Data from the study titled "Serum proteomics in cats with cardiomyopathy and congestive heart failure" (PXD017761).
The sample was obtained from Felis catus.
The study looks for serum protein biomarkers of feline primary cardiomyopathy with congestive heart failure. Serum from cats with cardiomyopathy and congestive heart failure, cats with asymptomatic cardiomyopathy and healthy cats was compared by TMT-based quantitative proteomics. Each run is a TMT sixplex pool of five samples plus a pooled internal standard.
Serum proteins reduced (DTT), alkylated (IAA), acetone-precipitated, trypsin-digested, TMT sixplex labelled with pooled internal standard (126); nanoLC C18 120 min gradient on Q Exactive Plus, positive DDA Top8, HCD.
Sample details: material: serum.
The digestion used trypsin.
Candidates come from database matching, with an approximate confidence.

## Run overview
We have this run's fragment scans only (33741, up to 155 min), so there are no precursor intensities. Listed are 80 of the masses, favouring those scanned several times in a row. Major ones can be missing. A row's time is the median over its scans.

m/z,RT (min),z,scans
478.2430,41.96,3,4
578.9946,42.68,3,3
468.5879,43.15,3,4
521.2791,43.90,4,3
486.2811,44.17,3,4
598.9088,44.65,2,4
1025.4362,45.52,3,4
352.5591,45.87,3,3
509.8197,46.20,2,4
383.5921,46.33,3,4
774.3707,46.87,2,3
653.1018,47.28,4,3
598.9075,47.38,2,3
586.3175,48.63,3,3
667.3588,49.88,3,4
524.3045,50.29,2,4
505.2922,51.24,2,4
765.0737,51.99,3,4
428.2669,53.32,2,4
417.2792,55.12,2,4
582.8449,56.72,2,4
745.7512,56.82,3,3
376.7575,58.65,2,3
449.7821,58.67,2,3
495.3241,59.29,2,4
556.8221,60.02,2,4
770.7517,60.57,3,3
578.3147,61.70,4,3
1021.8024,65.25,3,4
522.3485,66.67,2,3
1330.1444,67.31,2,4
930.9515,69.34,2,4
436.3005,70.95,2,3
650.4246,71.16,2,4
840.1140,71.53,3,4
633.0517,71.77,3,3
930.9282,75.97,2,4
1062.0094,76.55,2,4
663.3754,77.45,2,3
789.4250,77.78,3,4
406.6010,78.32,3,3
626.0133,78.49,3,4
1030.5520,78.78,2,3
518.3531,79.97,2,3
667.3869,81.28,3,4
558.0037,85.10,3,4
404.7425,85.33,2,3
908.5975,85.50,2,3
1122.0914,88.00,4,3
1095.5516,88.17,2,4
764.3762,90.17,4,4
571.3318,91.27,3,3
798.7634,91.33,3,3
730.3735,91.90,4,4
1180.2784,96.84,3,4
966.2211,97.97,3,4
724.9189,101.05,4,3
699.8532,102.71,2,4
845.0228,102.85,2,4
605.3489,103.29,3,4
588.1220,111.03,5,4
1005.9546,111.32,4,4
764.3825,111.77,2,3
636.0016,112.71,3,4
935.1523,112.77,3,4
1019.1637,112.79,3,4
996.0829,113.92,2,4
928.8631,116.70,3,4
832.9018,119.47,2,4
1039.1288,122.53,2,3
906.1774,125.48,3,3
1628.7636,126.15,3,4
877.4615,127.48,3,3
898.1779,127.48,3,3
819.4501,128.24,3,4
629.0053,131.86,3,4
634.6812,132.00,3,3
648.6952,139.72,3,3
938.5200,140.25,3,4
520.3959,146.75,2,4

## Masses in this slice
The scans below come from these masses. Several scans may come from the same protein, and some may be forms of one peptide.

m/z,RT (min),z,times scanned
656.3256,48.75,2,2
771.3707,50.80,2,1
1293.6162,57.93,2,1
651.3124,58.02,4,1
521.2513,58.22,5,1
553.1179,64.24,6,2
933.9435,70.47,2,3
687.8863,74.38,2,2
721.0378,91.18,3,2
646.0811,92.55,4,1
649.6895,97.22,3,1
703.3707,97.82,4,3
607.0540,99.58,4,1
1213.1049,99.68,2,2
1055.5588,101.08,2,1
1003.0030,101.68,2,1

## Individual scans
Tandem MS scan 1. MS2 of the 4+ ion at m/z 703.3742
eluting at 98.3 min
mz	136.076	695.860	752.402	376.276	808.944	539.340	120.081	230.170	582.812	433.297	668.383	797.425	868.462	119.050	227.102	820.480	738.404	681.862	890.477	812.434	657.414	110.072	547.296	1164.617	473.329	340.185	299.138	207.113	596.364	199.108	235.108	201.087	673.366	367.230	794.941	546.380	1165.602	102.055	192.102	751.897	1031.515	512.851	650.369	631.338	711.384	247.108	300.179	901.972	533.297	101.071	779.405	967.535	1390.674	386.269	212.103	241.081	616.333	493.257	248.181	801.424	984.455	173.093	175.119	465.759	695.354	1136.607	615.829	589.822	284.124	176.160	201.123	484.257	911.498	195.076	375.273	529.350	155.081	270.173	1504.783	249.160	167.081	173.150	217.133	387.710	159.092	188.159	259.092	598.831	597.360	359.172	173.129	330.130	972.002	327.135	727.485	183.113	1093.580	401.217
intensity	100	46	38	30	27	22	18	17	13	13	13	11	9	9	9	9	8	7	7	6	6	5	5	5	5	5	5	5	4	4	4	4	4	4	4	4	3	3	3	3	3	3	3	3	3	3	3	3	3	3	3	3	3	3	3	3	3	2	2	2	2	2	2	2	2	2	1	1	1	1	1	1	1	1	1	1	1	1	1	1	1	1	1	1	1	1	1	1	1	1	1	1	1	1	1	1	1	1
Putative peptide: (tmt)-RHPYFYAPELLYYAEEYK(tmt) (0.99)
What each peak is: 376.276 is y1, 539.340 is y2, 270.173 is y2++, 668.383 is y3, 797.425 is y4, 868.462 is y5, 386.269 is b1, 465.759 is b5++, 1093.580 is b6, 547.296 is b6++, 1164.617 is b7, 582.812 is b7++, 631.338 is b8++, 695.860 is b9++, 752.402 is b10++, 808.944 is b11++, 890.477 is b12++, 972.002 is b13++, 650.369 is y3-H2O, 173.093 is internal-AE-CO, 199.108 is internal-PE-CO, 201.087 is internal-AE, 207.113 is internal-YA-CO, 227.102 is internal-PE, 235.108 is internal-YA, 241.081 is internal-EE-H2O, 259.092 is internal-EE, 299.138 is internal-YY-CO, 327.135 is internal-YY, 330.130 is internal-AEE, 340.185 is internal-PEL, 616.333 is internal-PELLY, 102.055 is imm(E), 110.072 is imm(H), 120.081 is imm(F), 136.076 is imm(Y), 230.170 is whole tag

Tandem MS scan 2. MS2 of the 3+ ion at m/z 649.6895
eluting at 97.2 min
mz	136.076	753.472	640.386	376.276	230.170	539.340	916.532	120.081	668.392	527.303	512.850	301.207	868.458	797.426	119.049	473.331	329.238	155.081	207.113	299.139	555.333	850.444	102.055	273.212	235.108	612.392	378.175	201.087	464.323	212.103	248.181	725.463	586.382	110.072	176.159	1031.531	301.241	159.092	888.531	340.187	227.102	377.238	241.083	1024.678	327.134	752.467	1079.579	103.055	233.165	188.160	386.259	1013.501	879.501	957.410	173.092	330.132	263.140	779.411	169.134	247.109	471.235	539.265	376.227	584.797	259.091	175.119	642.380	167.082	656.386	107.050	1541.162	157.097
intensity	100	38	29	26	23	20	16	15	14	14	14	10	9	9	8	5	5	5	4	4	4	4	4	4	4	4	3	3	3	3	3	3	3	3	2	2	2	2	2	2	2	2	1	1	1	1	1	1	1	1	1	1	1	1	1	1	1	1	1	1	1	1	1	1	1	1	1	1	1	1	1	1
Relative to scan 1, the neutral mass is about 863.42 Da lighter. Shared peaks include scan 1's y1, y2, y4 and y5.
Putative peptide: (tmt)-APELLYYAEEYK(tmt) (0.99)
What each peak is: 376.276 is y1, 539.340 is y2, 797.426 is y4, 868.458 is y5, 1031.531 is y6, 301.207 is b1, 527.303 is b3, 640.386 is b4, 753.472 is b5, 916.532 is b6, 779.411 is y4-H2O, 850.444 is y5-H2O, 273.212 is a1, 612.392 is a4, 173.092 is internal-AE-CO, 201.087 is internal-AE, 207.113 is internal-YA-CO, 227.102 is internal-PE, 235.108 is internal-YA, 241.083 is internal-EE-H2O, 259.091 is internal-EE, 299.139 is internal-YY-CO, 327.134 is internal-YY, 330.132 is internal-AEE, 340.187 is internal-PEL, 102.055 is imm(E), 136.076 is imm(Y), 230.170 is whole tag

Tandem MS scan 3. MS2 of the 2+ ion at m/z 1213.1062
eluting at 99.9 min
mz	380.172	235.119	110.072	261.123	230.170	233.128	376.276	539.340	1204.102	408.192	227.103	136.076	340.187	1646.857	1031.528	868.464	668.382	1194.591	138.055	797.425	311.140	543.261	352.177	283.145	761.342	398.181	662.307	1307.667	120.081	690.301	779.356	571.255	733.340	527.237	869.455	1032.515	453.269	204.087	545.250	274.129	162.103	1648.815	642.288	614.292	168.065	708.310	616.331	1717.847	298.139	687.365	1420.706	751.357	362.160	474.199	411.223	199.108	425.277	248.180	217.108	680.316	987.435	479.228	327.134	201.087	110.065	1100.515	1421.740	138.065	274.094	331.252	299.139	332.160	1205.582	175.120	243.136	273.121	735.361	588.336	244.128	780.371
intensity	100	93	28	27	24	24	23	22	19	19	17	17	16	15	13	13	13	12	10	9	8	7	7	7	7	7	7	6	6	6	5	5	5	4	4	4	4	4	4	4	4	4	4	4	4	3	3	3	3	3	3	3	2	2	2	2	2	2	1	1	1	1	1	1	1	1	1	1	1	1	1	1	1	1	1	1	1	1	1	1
Relative to scan 1, the neutral mass is about 385.27 Da lighter. The peaks in common include scan 1's y1, y2, y3, y4 and y5. Shifted by that mass: scan 1's b6 to 708.310 (b5 here), b7 to 779.356 (b6 here).
Putative peptide: HPYFYAPELLYYAEEYK(tmt) (0.99)
What each peak is: 376.276 is y1, 539.340 is y2, 668.382 is y3, 797.425 is y4, 868.464 is y5, 1031.528 is y6, 1194.591 is y7, 1307.667 is y8, 1646.857 is y11, 235.119 is b2, 398.181 is b3, 545.250 is b4, 708.310 is b5, 779.356 is b6, 217.108 is b2-H2O, 380.172 is b3-H2O, 527.237 is b4-H2O, 690.301 is b5-H2O, 761.342 is b6-H2O, 987.435 is b8-H2O, 1100.515 is b9-H2O, 680.316 is a5, 751.357 is a6, 1204.102 is parent-H2O++, 199.108 is internal-PE-CO, 201.087 is internal-AE, 227.103 is internal-PE, 233.128 is internal-PY-CO, 243.136 is internal-EL, 261.123 is internal-PY, 283.145 is internal-YF-CO, 298.139 is internal-APE, 299.139 is internal-YY-CO, 311.140 is internal-YF, 327.134 is internal-YY, 332.160 is internal-YAP, 340.187 is internal-PEL, 408.192 is internal-PYF, 411.223 is internal-APEL, 453.269 is internal-PELL, 474.199 is internal-YFY, 479.228 is internal-FYAP, 571.255 is internal-PYFY, 616.331 is internal-PELLY, 110.072 is imm(H), 120.081 is imm(F), 136.076 is imm(Y), 230.170 is whole tag

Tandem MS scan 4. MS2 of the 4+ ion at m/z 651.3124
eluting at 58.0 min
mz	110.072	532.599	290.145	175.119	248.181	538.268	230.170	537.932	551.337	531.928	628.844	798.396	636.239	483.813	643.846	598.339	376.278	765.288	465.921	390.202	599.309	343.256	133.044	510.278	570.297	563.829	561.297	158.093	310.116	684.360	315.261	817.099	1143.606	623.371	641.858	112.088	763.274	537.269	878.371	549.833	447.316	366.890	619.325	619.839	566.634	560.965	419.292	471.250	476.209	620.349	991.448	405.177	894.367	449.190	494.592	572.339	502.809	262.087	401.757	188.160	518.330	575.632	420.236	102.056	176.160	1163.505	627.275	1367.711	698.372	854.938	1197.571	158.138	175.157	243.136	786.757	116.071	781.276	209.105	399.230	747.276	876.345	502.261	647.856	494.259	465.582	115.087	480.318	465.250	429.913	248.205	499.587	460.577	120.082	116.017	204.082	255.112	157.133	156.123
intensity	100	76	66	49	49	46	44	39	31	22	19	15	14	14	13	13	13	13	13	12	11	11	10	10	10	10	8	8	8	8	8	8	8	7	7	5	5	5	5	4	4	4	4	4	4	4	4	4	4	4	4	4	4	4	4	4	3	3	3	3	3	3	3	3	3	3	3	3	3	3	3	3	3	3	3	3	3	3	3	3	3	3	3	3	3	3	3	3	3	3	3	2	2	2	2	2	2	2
Putative peptide: (tmt)-IHK(tmt)EC(cam)C(cam)H(ox)GDLLEC(cam)ADDR (0.70) / none of these (0.30)
What each peak is: 175.119 is y1, 290.145 is y2, 405.177 is y3, 476.209 is y4, 636.239 is y5, 765.288 is y6, 878.371 is y7, 991.448 is y8, 1163.505 is y10, 343.256 is b1, 480.318 is b2, 419.292 is b3++, 483.813 is b4++, 563.829 is b5++, 643.846 is b6++, 499.587 is b8+++, 537.932 is b9+++, 575.632 is b10+++, 158.093 is y1-NH3, 310.116 is y5-NH3++, 747.276 is y6-H2O, 315.261 is a1, 471.250 is internal-DLLE, 102.056 is imm(E), 110.072 is imm(H), 112.088 is imm(R-NH3), 133.044 is imm(C(cam)), 230.170 is whole tag, 538.268 is b9+++ M+1

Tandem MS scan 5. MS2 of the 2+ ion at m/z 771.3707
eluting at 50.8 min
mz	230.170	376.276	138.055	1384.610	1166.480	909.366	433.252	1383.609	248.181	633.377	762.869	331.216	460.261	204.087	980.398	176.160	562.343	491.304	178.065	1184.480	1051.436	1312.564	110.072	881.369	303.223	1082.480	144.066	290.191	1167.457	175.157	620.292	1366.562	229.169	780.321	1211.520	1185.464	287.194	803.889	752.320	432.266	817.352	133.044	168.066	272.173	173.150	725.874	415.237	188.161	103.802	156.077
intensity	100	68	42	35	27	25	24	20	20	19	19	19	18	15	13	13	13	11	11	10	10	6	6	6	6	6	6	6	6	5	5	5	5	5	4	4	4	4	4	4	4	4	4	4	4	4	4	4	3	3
Putative peptide: (tmt)-TEC(cam)C(cam)EAADK(tmt) (0.99)
What each peak is: 376.276 is y1, 491.304 is y2, 562.343 is y3, 633.377 is y4, 1082.480 is y7, 1211.520 is y8, 331.216 is b1, 460.261 is b2, 620.292 is b3, 780.321 is b4, 909.366 is b5, 980.398 is b6, 1051.436 is b7, 1166.480 is b8, 303.223 is a1, 432.266 is a2, 881.369 is a5, 133.044 is imm(C(cam)), 230.170 is whole tag

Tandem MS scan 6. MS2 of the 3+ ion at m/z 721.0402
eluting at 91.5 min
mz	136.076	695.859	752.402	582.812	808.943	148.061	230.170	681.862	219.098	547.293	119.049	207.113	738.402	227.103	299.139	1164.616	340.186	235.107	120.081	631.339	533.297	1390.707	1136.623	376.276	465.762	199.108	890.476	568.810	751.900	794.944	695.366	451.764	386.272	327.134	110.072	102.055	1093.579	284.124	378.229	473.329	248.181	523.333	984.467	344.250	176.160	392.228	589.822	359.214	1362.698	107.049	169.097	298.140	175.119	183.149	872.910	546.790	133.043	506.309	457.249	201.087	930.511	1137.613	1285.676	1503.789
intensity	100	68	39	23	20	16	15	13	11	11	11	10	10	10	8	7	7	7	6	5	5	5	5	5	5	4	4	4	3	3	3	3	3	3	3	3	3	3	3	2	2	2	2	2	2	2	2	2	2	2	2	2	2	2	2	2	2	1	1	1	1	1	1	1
Relative to scan 1, the neutral mass is about 649.37 Da lighter. The peaks in common include scan 1's b6++, b7, b7++, b8++, b9++, b10++, b11++ and b12++. Shifted by that mass: that scan's y4 to 148.061 (y1 here), y5 to 219.098 (y2 here).
Putative peptide: (tmt)-RHPYFYAPELLYYAE (0.99)
What each peak is: 148.061 is y1, 219.098 is y2, 386.272 is b1, 523.333 is b2, 392.228 is b4++, 930.511 is b5, 465.762 is b5++, 1093.579 is b6, 547.293 is b6++, 1164.616 is b7, 582.812 is b7++, 631.339 is b8++, 1390.707 is b9, 695.859 is b9++, 1503.789 is b10, 752.402 is b10++, 808.943 is b11++, 890.476 is b12++, 201.087 is y2-H2O, 506.309 is b2-NH3, 457.249 is b5-NH3++, 1136.623 is a7, 169.097 is internal-AP, 199.108 is internal-PE-CO, 207.113 is internal-YA-CO, 227.103 is internal-PE, 235.107 is internal-YA, 298.140 is internal-APE, 299.139 is internal-YY-CO, 327.134 is internal-YY, 340.186 is internal-PEL, 102.055 is imm(E), 110.072 is imm(H), 120.081 is imm(F), 136.076 is imm(Y), 230.170 is whole tag

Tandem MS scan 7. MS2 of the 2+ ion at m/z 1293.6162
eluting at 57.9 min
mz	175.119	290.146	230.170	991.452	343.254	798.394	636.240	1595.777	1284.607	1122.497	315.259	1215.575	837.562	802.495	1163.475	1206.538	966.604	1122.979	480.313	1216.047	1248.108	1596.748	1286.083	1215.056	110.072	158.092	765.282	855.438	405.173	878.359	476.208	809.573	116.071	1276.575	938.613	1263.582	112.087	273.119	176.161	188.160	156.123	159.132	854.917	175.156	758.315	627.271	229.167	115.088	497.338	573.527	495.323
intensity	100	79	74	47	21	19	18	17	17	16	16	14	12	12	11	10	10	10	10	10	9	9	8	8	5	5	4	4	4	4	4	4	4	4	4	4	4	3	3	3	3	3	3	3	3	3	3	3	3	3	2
Putative peptide: (tmt)-IHK(tmt)EC(cam)C(cam)HGDLLEC(cam)ADDR (0.99)
What each peak is: 175.119 is y1, 290.146 is y2, 405.173 is y3, 476.208 is y4, 636.240 is y5, 765.282 is y6, 878.359 is y7, 991.452 is y8, 1122.497 is y16++, 343.254 is b1, 480.313 is b2, 837.562 is b3, 966.604 is b4, 1595.777 is b9, 798.394 is b9++, 158.092 is y1-NH3, 273.119 is y2-NH3, 315.259 is a1, 809.573 is a3, 938.613 is a4, 1284.607 is parent-H2O++, 495.323 is internal-HK(tmt), 110.072 is imm(H), 112.087 is imm(R-NH3), 230.170 is whole tag

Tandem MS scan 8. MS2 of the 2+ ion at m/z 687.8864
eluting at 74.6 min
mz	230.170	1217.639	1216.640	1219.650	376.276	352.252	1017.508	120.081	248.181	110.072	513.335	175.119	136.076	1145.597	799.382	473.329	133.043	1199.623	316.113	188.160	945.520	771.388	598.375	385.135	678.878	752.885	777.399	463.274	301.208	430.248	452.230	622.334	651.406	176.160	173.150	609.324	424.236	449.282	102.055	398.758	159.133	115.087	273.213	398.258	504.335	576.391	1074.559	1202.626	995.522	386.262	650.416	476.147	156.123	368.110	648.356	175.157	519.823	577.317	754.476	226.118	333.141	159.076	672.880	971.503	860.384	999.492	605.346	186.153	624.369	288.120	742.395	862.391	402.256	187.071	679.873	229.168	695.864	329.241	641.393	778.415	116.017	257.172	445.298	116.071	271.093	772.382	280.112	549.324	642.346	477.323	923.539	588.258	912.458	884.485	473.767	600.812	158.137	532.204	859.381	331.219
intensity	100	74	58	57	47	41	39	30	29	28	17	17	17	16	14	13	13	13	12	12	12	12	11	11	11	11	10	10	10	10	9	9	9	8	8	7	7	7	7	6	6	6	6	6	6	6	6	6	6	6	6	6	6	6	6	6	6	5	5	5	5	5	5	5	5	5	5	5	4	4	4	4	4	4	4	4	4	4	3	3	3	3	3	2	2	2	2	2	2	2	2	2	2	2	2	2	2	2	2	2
Putative peptide: (tmt)-AEFAEISK(tmt) + a sodium ion in place of a proton (+21.982 Da) (site open) (0.75) / none of these (0.25)
What each peak is: 376.276 is y1, 576.391 is y3, 945.520 is y6, 1074.559 is y7, 301.208 is b1, 430.248 is b2, 577.317 is b3, 648.356 is b4, 799.382 is b5, 912.458 is b6, 999.492 is b7, 445.298 is y2-H2O, 273.213 is a1, 402.256 is a2, 549.324 is a3, 771.388 is a5, 971.503 is a7, 678.878 is parent-H2O++, 102.055 is imm(E), 120.081 is imm(F), 230.170 is whole tag

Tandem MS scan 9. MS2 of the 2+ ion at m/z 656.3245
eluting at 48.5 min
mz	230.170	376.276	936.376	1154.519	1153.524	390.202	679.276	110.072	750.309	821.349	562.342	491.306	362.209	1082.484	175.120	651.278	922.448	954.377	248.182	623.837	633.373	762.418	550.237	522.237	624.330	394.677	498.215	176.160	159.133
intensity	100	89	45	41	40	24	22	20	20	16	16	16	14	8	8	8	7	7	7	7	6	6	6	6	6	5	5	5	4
Compared with scan 5, this peptide measures about 230.09 Da lighter. Shared peaks include scan 5's y1, y2, y3 and y4. Shifted by that mass: that scan's b3 to 390.202 (b1 here), b4 to 550.237 (b2 here), b5 to 679.276 (b3 here), b6 to 750.309 (b4 here), b7 to 821.349 (b5 here).
Putative peptide: (tmt)-C(cam)C(cam)EAADK(tmt) (0.99)
What each peak is: 376.276 is y1, 491.306 is y2, 562.342 is y3, 633.373 is y4, 762.418 is y5, 922.448 is y6, 390.202 is b1, 550.237 is b2, 679.276 is b3, 750.309 is b4, 821.349 is b5, 936.376 is b6, 362.209 is a1, 522.237 is a2, 651.278 is a3, 230.170 is whole tag

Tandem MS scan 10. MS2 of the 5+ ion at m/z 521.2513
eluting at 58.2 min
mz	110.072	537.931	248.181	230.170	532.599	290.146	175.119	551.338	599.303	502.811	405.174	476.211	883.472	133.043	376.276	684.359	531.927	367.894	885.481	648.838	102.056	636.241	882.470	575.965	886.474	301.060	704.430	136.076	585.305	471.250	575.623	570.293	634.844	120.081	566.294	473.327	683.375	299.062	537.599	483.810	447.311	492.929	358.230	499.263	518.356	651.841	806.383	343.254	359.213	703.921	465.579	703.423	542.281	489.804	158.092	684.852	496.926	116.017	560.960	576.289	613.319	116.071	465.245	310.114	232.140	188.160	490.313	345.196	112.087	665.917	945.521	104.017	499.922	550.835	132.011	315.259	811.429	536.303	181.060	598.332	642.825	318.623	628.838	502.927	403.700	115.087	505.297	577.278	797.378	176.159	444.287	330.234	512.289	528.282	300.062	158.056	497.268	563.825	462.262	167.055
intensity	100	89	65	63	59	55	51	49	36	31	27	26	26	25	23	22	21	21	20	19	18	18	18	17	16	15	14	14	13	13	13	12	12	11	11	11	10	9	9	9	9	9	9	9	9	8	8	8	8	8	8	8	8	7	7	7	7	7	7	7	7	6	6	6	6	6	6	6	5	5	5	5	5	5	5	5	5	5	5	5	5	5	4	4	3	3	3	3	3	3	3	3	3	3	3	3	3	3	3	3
Against scan 7, the neutral mass is about 16.00 Da heavier. The peaks in common include scan 7's b1, y1, y2, y3, y4 and y5. Moved by the same mass, divided by the ion's charge: scan 7's b9++ to 806.383.
Putative peptide: (tmt)-IHK(tmt)EC(cam)C(cam)H(ox)GDLLEC(cam)ADDR (0.65) / none of these (0.35)
What each peak is: 175.119 is y1, 290.146 is y2, 405.174 is y3, 476.211 is y4, 636.241 is y5, 318.623 is y5++, 343.254 is b1, 483.810 is b4++, 563.825 is b5++, 806.383 is b9++, 537.931 is b9+++, 575.623 is b10+++, 613.319 is b11+++, 158.092 is y1-NH3, 310.114 is y5-NH3++, 634.844 is b6-H2O++, 797.378 is b9-H2O++, 315.259 is a1, 102.056 is imm(E), 110.072 is imm(H), 112.087 is imm(R-NH3), 133.043 is imm(C(cam)), 230.170 is whole tag

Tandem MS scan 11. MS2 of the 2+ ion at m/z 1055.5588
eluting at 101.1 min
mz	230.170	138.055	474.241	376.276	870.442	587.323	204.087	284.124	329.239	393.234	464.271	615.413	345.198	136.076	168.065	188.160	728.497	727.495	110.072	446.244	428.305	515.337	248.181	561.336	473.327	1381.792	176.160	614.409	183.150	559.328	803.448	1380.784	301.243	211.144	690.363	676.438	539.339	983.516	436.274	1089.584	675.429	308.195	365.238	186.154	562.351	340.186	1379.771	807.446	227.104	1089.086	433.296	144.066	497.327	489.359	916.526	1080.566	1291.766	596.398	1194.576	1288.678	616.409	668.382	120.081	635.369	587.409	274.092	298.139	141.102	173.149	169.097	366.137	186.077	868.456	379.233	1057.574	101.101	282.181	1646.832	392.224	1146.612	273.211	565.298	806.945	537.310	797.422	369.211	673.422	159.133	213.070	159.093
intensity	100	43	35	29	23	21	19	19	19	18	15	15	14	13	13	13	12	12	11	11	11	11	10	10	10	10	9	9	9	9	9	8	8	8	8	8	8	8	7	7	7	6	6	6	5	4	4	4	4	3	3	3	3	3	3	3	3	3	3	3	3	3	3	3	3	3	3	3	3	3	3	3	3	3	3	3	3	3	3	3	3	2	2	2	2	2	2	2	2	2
Relative to scan 2, the neutral mass is about 163.06 Da heavier. The peaks in common include that scan's y1, y2, y4 and y5. Shifted by that mass: that scan's b1 to 464.271 (b2 here), b3 to 690.363 (b4 here), b4 to 803.448 (b5 here), b5 to 916.526 (b6 here), y6 to 1194.576 (y7 here).
Putative peptide: (tmt)-YAPELLYYAEEYK(tmt) (0.99)
What each peak is: 376.276 is y1, 539.339 is y2, 668.382 is y3, 797.422 is y4, 868.456 is y5, 1194.576 is y7, 1646.832 is y11, 393.234 is b1, 464.271 is b2, 690.363 is b4, 803.448 is b5, 916.526 is b6, 365.238 is a1, 436.274 is a2, 136.076 is imm(Y), 230.170 is whole tag

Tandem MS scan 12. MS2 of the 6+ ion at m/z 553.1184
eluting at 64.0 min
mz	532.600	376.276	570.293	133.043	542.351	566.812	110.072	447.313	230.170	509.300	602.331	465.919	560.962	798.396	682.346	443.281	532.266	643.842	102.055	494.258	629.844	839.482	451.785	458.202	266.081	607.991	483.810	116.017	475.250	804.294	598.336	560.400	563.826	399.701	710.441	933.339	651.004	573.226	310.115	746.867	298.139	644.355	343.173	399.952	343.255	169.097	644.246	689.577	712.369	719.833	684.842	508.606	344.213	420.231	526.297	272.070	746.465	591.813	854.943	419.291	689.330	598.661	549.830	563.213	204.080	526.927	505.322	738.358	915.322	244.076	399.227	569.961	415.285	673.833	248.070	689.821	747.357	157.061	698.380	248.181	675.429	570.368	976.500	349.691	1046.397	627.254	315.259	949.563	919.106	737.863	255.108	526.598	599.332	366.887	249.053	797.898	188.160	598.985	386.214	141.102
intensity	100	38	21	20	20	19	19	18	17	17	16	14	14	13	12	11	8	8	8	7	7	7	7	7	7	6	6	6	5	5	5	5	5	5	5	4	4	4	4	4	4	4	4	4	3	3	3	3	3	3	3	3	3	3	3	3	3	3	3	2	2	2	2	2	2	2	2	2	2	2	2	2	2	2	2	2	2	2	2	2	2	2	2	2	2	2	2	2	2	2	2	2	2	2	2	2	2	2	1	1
Putative peptide: (tmt)-IHK(tmt)EC(cam)C(cam)HGDLLEC(cam)ADDRADLAK(tmt) (0.99)
What each peak is: 376.276 is y1, 447.313 is y2, 560.400 is y3, 675.429 is y4, 746.465 is y5, 451.785 is y6++, 509.300 is y7++, 566.812 is y8++, 602.331 is y9++, 682.346 is y10++, 746.867 is y11++, 343.255 is b1, 419.291 is b3++, 483.810 is b4++, 563.826 is b5++, 643.842 is b6++, 712.369 is b7++, 475.250 is b7+++, 494.258 is b8+++, 798.396 is b9++, 532.600 is b9+++, 854.943 is b10++, 570.293 is b10+++, 607.991 is b11+++, 651.004 is b12+++, 673.833 is y10-NH3++, 737.863 is y11-H2O++, 738.358 is y11-NH3++, 315.259 is a1, 310.115 is internal-HGD, 343.173 is internal-DRA, 399.227 is internal-GDLL, 458.202 is internal-ADDR, 102.055 is imm(E), 110.072 is imm(H), 133.043 is imm(C(cam)), 230.170 is whole tag
Further peaks fit a co-eluting peptide: (tmt)-NVVPAEC(cam)S [z=2] - 266.081 is y2, 443.281 is b2, 542.351 is b3, 563.213 is y5, 710.441 is b5, 839.482 is b6

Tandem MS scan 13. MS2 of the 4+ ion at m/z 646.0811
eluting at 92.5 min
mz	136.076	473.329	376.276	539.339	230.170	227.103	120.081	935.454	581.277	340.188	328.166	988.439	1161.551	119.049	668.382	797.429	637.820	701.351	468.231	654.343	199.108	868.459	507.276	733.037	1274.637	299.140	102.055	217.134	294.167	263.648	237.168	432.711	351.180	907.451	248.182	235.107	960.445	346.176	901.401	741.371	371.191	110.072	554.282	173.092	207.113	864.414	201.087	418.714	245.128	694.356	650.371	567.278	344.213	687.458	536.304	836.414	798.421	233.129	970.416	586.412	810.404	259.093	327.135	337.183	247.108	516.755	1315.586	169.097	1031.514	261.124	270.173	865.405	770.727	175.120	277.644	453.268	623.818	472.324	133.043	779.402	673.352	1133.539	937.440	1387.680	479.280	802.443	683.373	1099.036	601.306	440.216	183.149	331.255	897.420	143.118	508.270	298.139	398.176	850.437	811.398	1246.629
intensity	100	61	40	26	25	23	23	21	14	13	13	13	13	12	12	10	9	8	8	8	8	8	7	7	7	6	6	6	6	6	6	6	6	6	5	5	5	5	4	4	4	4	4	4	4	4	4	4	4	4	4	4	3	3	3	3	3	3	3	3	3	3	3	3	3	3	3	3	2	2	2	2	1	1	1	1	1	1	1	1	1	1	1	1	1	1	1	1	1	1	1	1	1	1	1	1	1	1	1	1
Against scan 1, this peptide measures about 229.17 Da lighter. The peaks in common include scan 1's y1, y2, y2++, y3, y4 and y5. Moved by the same mass, divided by the ion's charge: that scan's b5++ to 351.180, b6 to 864.414, b6++ to 432.711, b7 to 935.454, b7++ to 468.231.
Putative peptide: RHPYFYAPELLYYAEEYK(tmt) (0.99)
What each peak is: 376.276 is y1, 539.339 is y2, 270.173 is y2++, 668.382 is y3, 797.429 is y4, 868.459 is y5, 1031.514 is y6, 654.343 is y8++, 294.167 is b2, 554.282 is b4, 277.644 is b4++, 701.351 is b5, 351.180 is b5++, 864.414 is b6, 432.711 is b6++, 935.454 is b7, 468.231 is b7++, 516.755 is b8++, 1161.551 is b9, 581.277 is b9++, 1274.637 is b10, 637.820 is b10++, 694.356 is b11++, 650.371 is y3-H2O, 673.352 is a5, 836.414 is a6, 907.451 is a7, 1246.629 is a10, 169.097 is internal-AP, 173.092 is internal-AE-CO, 199.108 is internal-PE-CO, 201.087 is internal-AE, 207.113 is internal-YA-CO, 227.103 is internal-PE, 233.129 is internal-PY-CO, 235.107 is internal-YA, 259.093 is internal-EE, 261.124 is internal-PY, 298.139 is internal-APE, 299.140 is internal-YY-CO, 327.135 is internal-YY, 340.188 is internal-PEL, 440.216 is internal-LYY, 453.268 is internal-PELL, 779.402 is internal-PELLYY, 102.055 is imm(E), 110.072 is imm(H), 120.081 is imm(F), 136.076 is imm(Y), 230.170 is whole tag

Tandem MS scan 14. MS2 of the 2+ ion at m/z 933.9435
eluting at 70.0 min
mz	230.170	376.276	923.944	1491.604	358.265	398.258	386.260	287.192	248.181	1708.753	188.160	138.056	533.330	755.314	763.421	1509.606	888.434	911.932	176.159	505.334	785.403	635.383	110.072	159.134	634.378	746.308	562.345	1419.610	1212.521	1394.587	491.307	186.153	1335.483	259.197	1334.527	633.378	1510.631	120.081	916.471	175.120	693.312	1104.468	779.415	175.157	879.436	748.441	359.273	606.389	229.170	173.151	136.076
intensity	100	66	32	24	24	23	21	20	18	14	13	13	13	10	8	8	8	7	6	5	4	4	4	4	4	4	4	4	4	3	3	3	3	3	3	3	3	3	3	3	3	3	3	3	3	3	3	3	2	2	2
Against scan 5, this peptide measures about 325.15 Da heavier. Shared peaks include that scan's y1, y2, y3 and y4. Shifted by that mass: scan 5's b8 to 1491.604 (b11 here).
Putative peptide: (tmt)-GVFTEC(cam)C(cam)EAADK(tmt), carrying a sodium ion in place of a proton (+21.982 Da) at an undetermined site (0.90)
What each peak is: 376.276 is y1, 491.307 is y2, 562.345 is y3, 633.378 is y4, 1104.468 is y7, 287.192 is b1, 386.260 is b2, 533.330 is b3, 634.378 is b4, 763.421 is b5, 1491.604 is b11, 259.197 is a1, 358.265 is a2, 505.334 is a3, 120.081 is imm(F), 230.170 is whole tag

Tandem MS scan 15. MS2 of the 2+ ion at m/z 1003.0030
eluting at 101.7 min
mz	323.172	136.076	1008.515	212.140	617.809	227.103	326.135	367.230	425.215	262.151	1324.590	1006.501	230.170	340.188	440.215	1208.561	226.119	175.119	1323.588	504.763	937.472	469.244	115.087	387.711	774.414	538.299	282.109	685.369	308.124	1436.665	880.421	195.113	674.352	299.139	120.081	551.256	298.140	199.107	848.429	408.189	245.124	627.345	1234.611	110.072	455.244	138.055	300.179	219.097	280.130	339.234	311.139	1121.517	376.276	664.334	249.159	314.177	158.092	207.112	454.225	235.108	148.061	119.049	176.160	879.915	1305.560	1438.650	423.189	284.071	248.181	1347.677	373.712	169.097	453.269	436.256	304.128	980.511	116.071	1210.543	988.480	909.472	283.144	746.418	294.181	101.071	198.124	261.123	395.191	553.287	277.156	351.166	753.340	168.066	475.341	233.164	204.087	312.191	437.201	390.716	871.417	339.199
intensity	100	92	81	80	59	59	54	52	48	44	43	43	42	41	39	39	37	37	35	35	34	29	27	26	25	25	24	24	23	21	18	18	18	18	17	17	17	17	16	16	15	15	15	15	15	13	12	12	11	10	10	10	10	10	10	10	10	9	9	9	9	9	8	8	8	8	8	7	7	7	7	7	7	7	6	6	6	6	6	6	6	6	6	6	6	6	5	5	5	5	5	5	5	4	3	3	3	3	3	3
Compared with scan 6, this peptide measures about 156.11 Da lighter. Recurring here: that scan's y1 and y2. Shifted by that mass, divided by the ion's charge: scan 6's b2 to 367.230 (b1 here), b5 to 774.414 (b4 here), b6 to 937.472 (b5 here), b7 to 1008.515 (b6 here), b8++ to 553.287 (b7++ here).
Putative peptide: (tmt)-HPYFYAPELLYYAE (0.99)
What each peak is: 148.061 is y1, 219.097 is y2, 367.230 is b1, 627.345 is b3, 774.414 is b4, 937.472 is b5, 1008.515 is b6, 553.287 is b7++, 1234.611 is b8, 617.809 is b8++, 674.352 is b9++, 339.234 is a1, 746.418 is a4, 280.130 is internal-APE-H2O, 298.140 is internal-APE, 340.188 is internal-PEL, 408.189 is internal-PYF, 440.215 is internal-LYY, 453.269 is internal-PELL, 110.072 is imm(H), 120.081 is imm(F), 136.076 is imm(Y), 230.170 is whole tag

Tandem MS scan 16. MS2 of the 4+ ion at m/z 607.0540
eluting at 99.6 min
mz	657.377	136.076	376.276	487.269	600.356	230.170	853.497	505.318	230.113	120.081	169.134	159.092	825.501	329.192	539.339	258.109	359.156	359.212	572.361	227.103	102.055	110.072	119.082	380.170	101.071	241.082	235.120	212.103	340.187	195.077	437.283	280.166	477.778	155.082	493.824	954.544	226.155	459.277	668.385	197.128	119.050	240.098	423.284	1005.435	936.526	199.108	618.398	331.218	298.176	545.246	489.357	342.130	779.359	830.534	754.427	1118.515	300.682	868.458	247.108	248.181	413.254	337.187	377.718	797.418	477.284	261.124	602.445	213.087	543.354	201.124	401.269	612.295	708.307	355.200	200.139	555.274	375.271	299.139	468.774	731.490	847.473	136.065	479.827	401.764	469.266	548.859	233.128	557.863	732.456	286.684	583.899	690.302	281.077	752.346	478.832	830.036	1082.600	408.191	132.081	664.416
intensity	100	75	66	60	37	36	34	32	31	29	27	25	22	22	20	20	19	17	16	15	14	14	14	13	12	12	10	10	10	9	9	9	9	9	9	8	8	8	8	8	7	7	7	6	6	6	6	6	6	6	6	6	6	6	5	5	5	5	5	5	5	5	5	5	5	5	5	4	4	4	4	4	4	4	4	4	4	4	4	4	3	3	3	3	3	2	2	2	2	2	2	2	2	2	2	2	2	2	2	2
Same neutral mass as scan 3, in a different charge state and at about the same time. Shared peaks include that scan's b4, b5, b6, y1, y2, y3, y4 and y5.
Putative peptide: HPYFYAPELLYYAEEYK(tmt) (0.99)
What each peak is: 376.276 is y1, 539.339 is y2, 668.385 is y3, 797.418 is y4, 868.458 is y5, 235.120 is b2, 545.246 is b4, 708.307 is b5, 779.359 is b6, 1005.435 is b8, 1118.515 is b9, 380.170 is b3-H2O, 690.302 is b5-H2O, 340.187 is internal-PEL, 408.191 is internal-PYF, 102.055 is imm(E), 110.072 is imm(H), 120.081 is imm(F), 136.076 is imm(Y), 230.170 is whole tag

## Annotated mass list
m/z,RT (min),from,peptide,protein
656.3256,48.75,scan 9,(tmt)-C(cam)C(cam)EAADK(tmt),ALB
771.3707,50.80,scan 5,(tmt)-TEC(cam)C(cam)EAADK(tmt),ALB
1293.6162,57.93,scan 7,(tmt)-IHK(tmt)EC(cam)C(cam)HGDLLEC(cam)ADDR,ALB
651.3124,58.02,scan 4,(tmt)-IHK(tmt)EC(cam)C(cam)H(ox)GDLLEC(cam)ADDR (uncertain),"ALB, if the peptide is right"
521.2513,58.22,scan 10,(tmt)-IHK(tmt)EC(cam)C(cam)H(ox)GDLLEC(cam)ADDR (uncertain),"ALB, if the peptide is right"
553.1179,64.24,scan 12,(tmt)-IHK(tmt)EC(cam)C(cam)HGDLLEC(cam)ADDRADLAK(tmt),ALB
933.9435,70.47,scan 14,(tmt)-GVFTEC(cam)C(cam)EAADK(tmt) + a sodium ion in place of a proton (+21.982 Da) (site open),ALB
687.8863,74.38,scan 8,(tmt)-AEFAEISK(tmt) + a sodium ion in place of a proton (+21.982 Da) (site open) (uncertain),"ALB, if the peptide is right"
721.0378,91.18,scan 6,(tmt)-RHPYFYAPELLYYAE,ALB
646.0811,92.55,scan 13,RHPYFYAPELLYYAEEYK(tmt),ALB
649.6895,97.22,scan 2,(tmt)-APELLYYAEEYK(tmt),ALB
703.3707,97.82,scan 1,(tmt)-RHPYFYAPELLYYAEEYK(tmt),ALB
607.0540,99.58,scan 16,HPYFYAPELLYYAEEYK(tmt),ALB
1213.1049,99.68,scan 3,HPYFYAPELLYYAEEYK(tmt),ALB
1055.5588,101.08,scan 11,(tmt)-YAPELLYYAEEYK(tmt),ALB
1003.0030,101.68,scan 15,(tmt)-HPYFYAPELLYYAE,ALB

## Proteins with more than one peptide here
- Scans 1, 2, 3, 5, 6, 7, 9, 11, 12, 13, 14, 15 and 16: 11 peptides of Albumin (ALB, P49064). These scans cover residues 169-198 and 265-286 of its 608 residues. Scans 4, 8 and 10 may belong here too.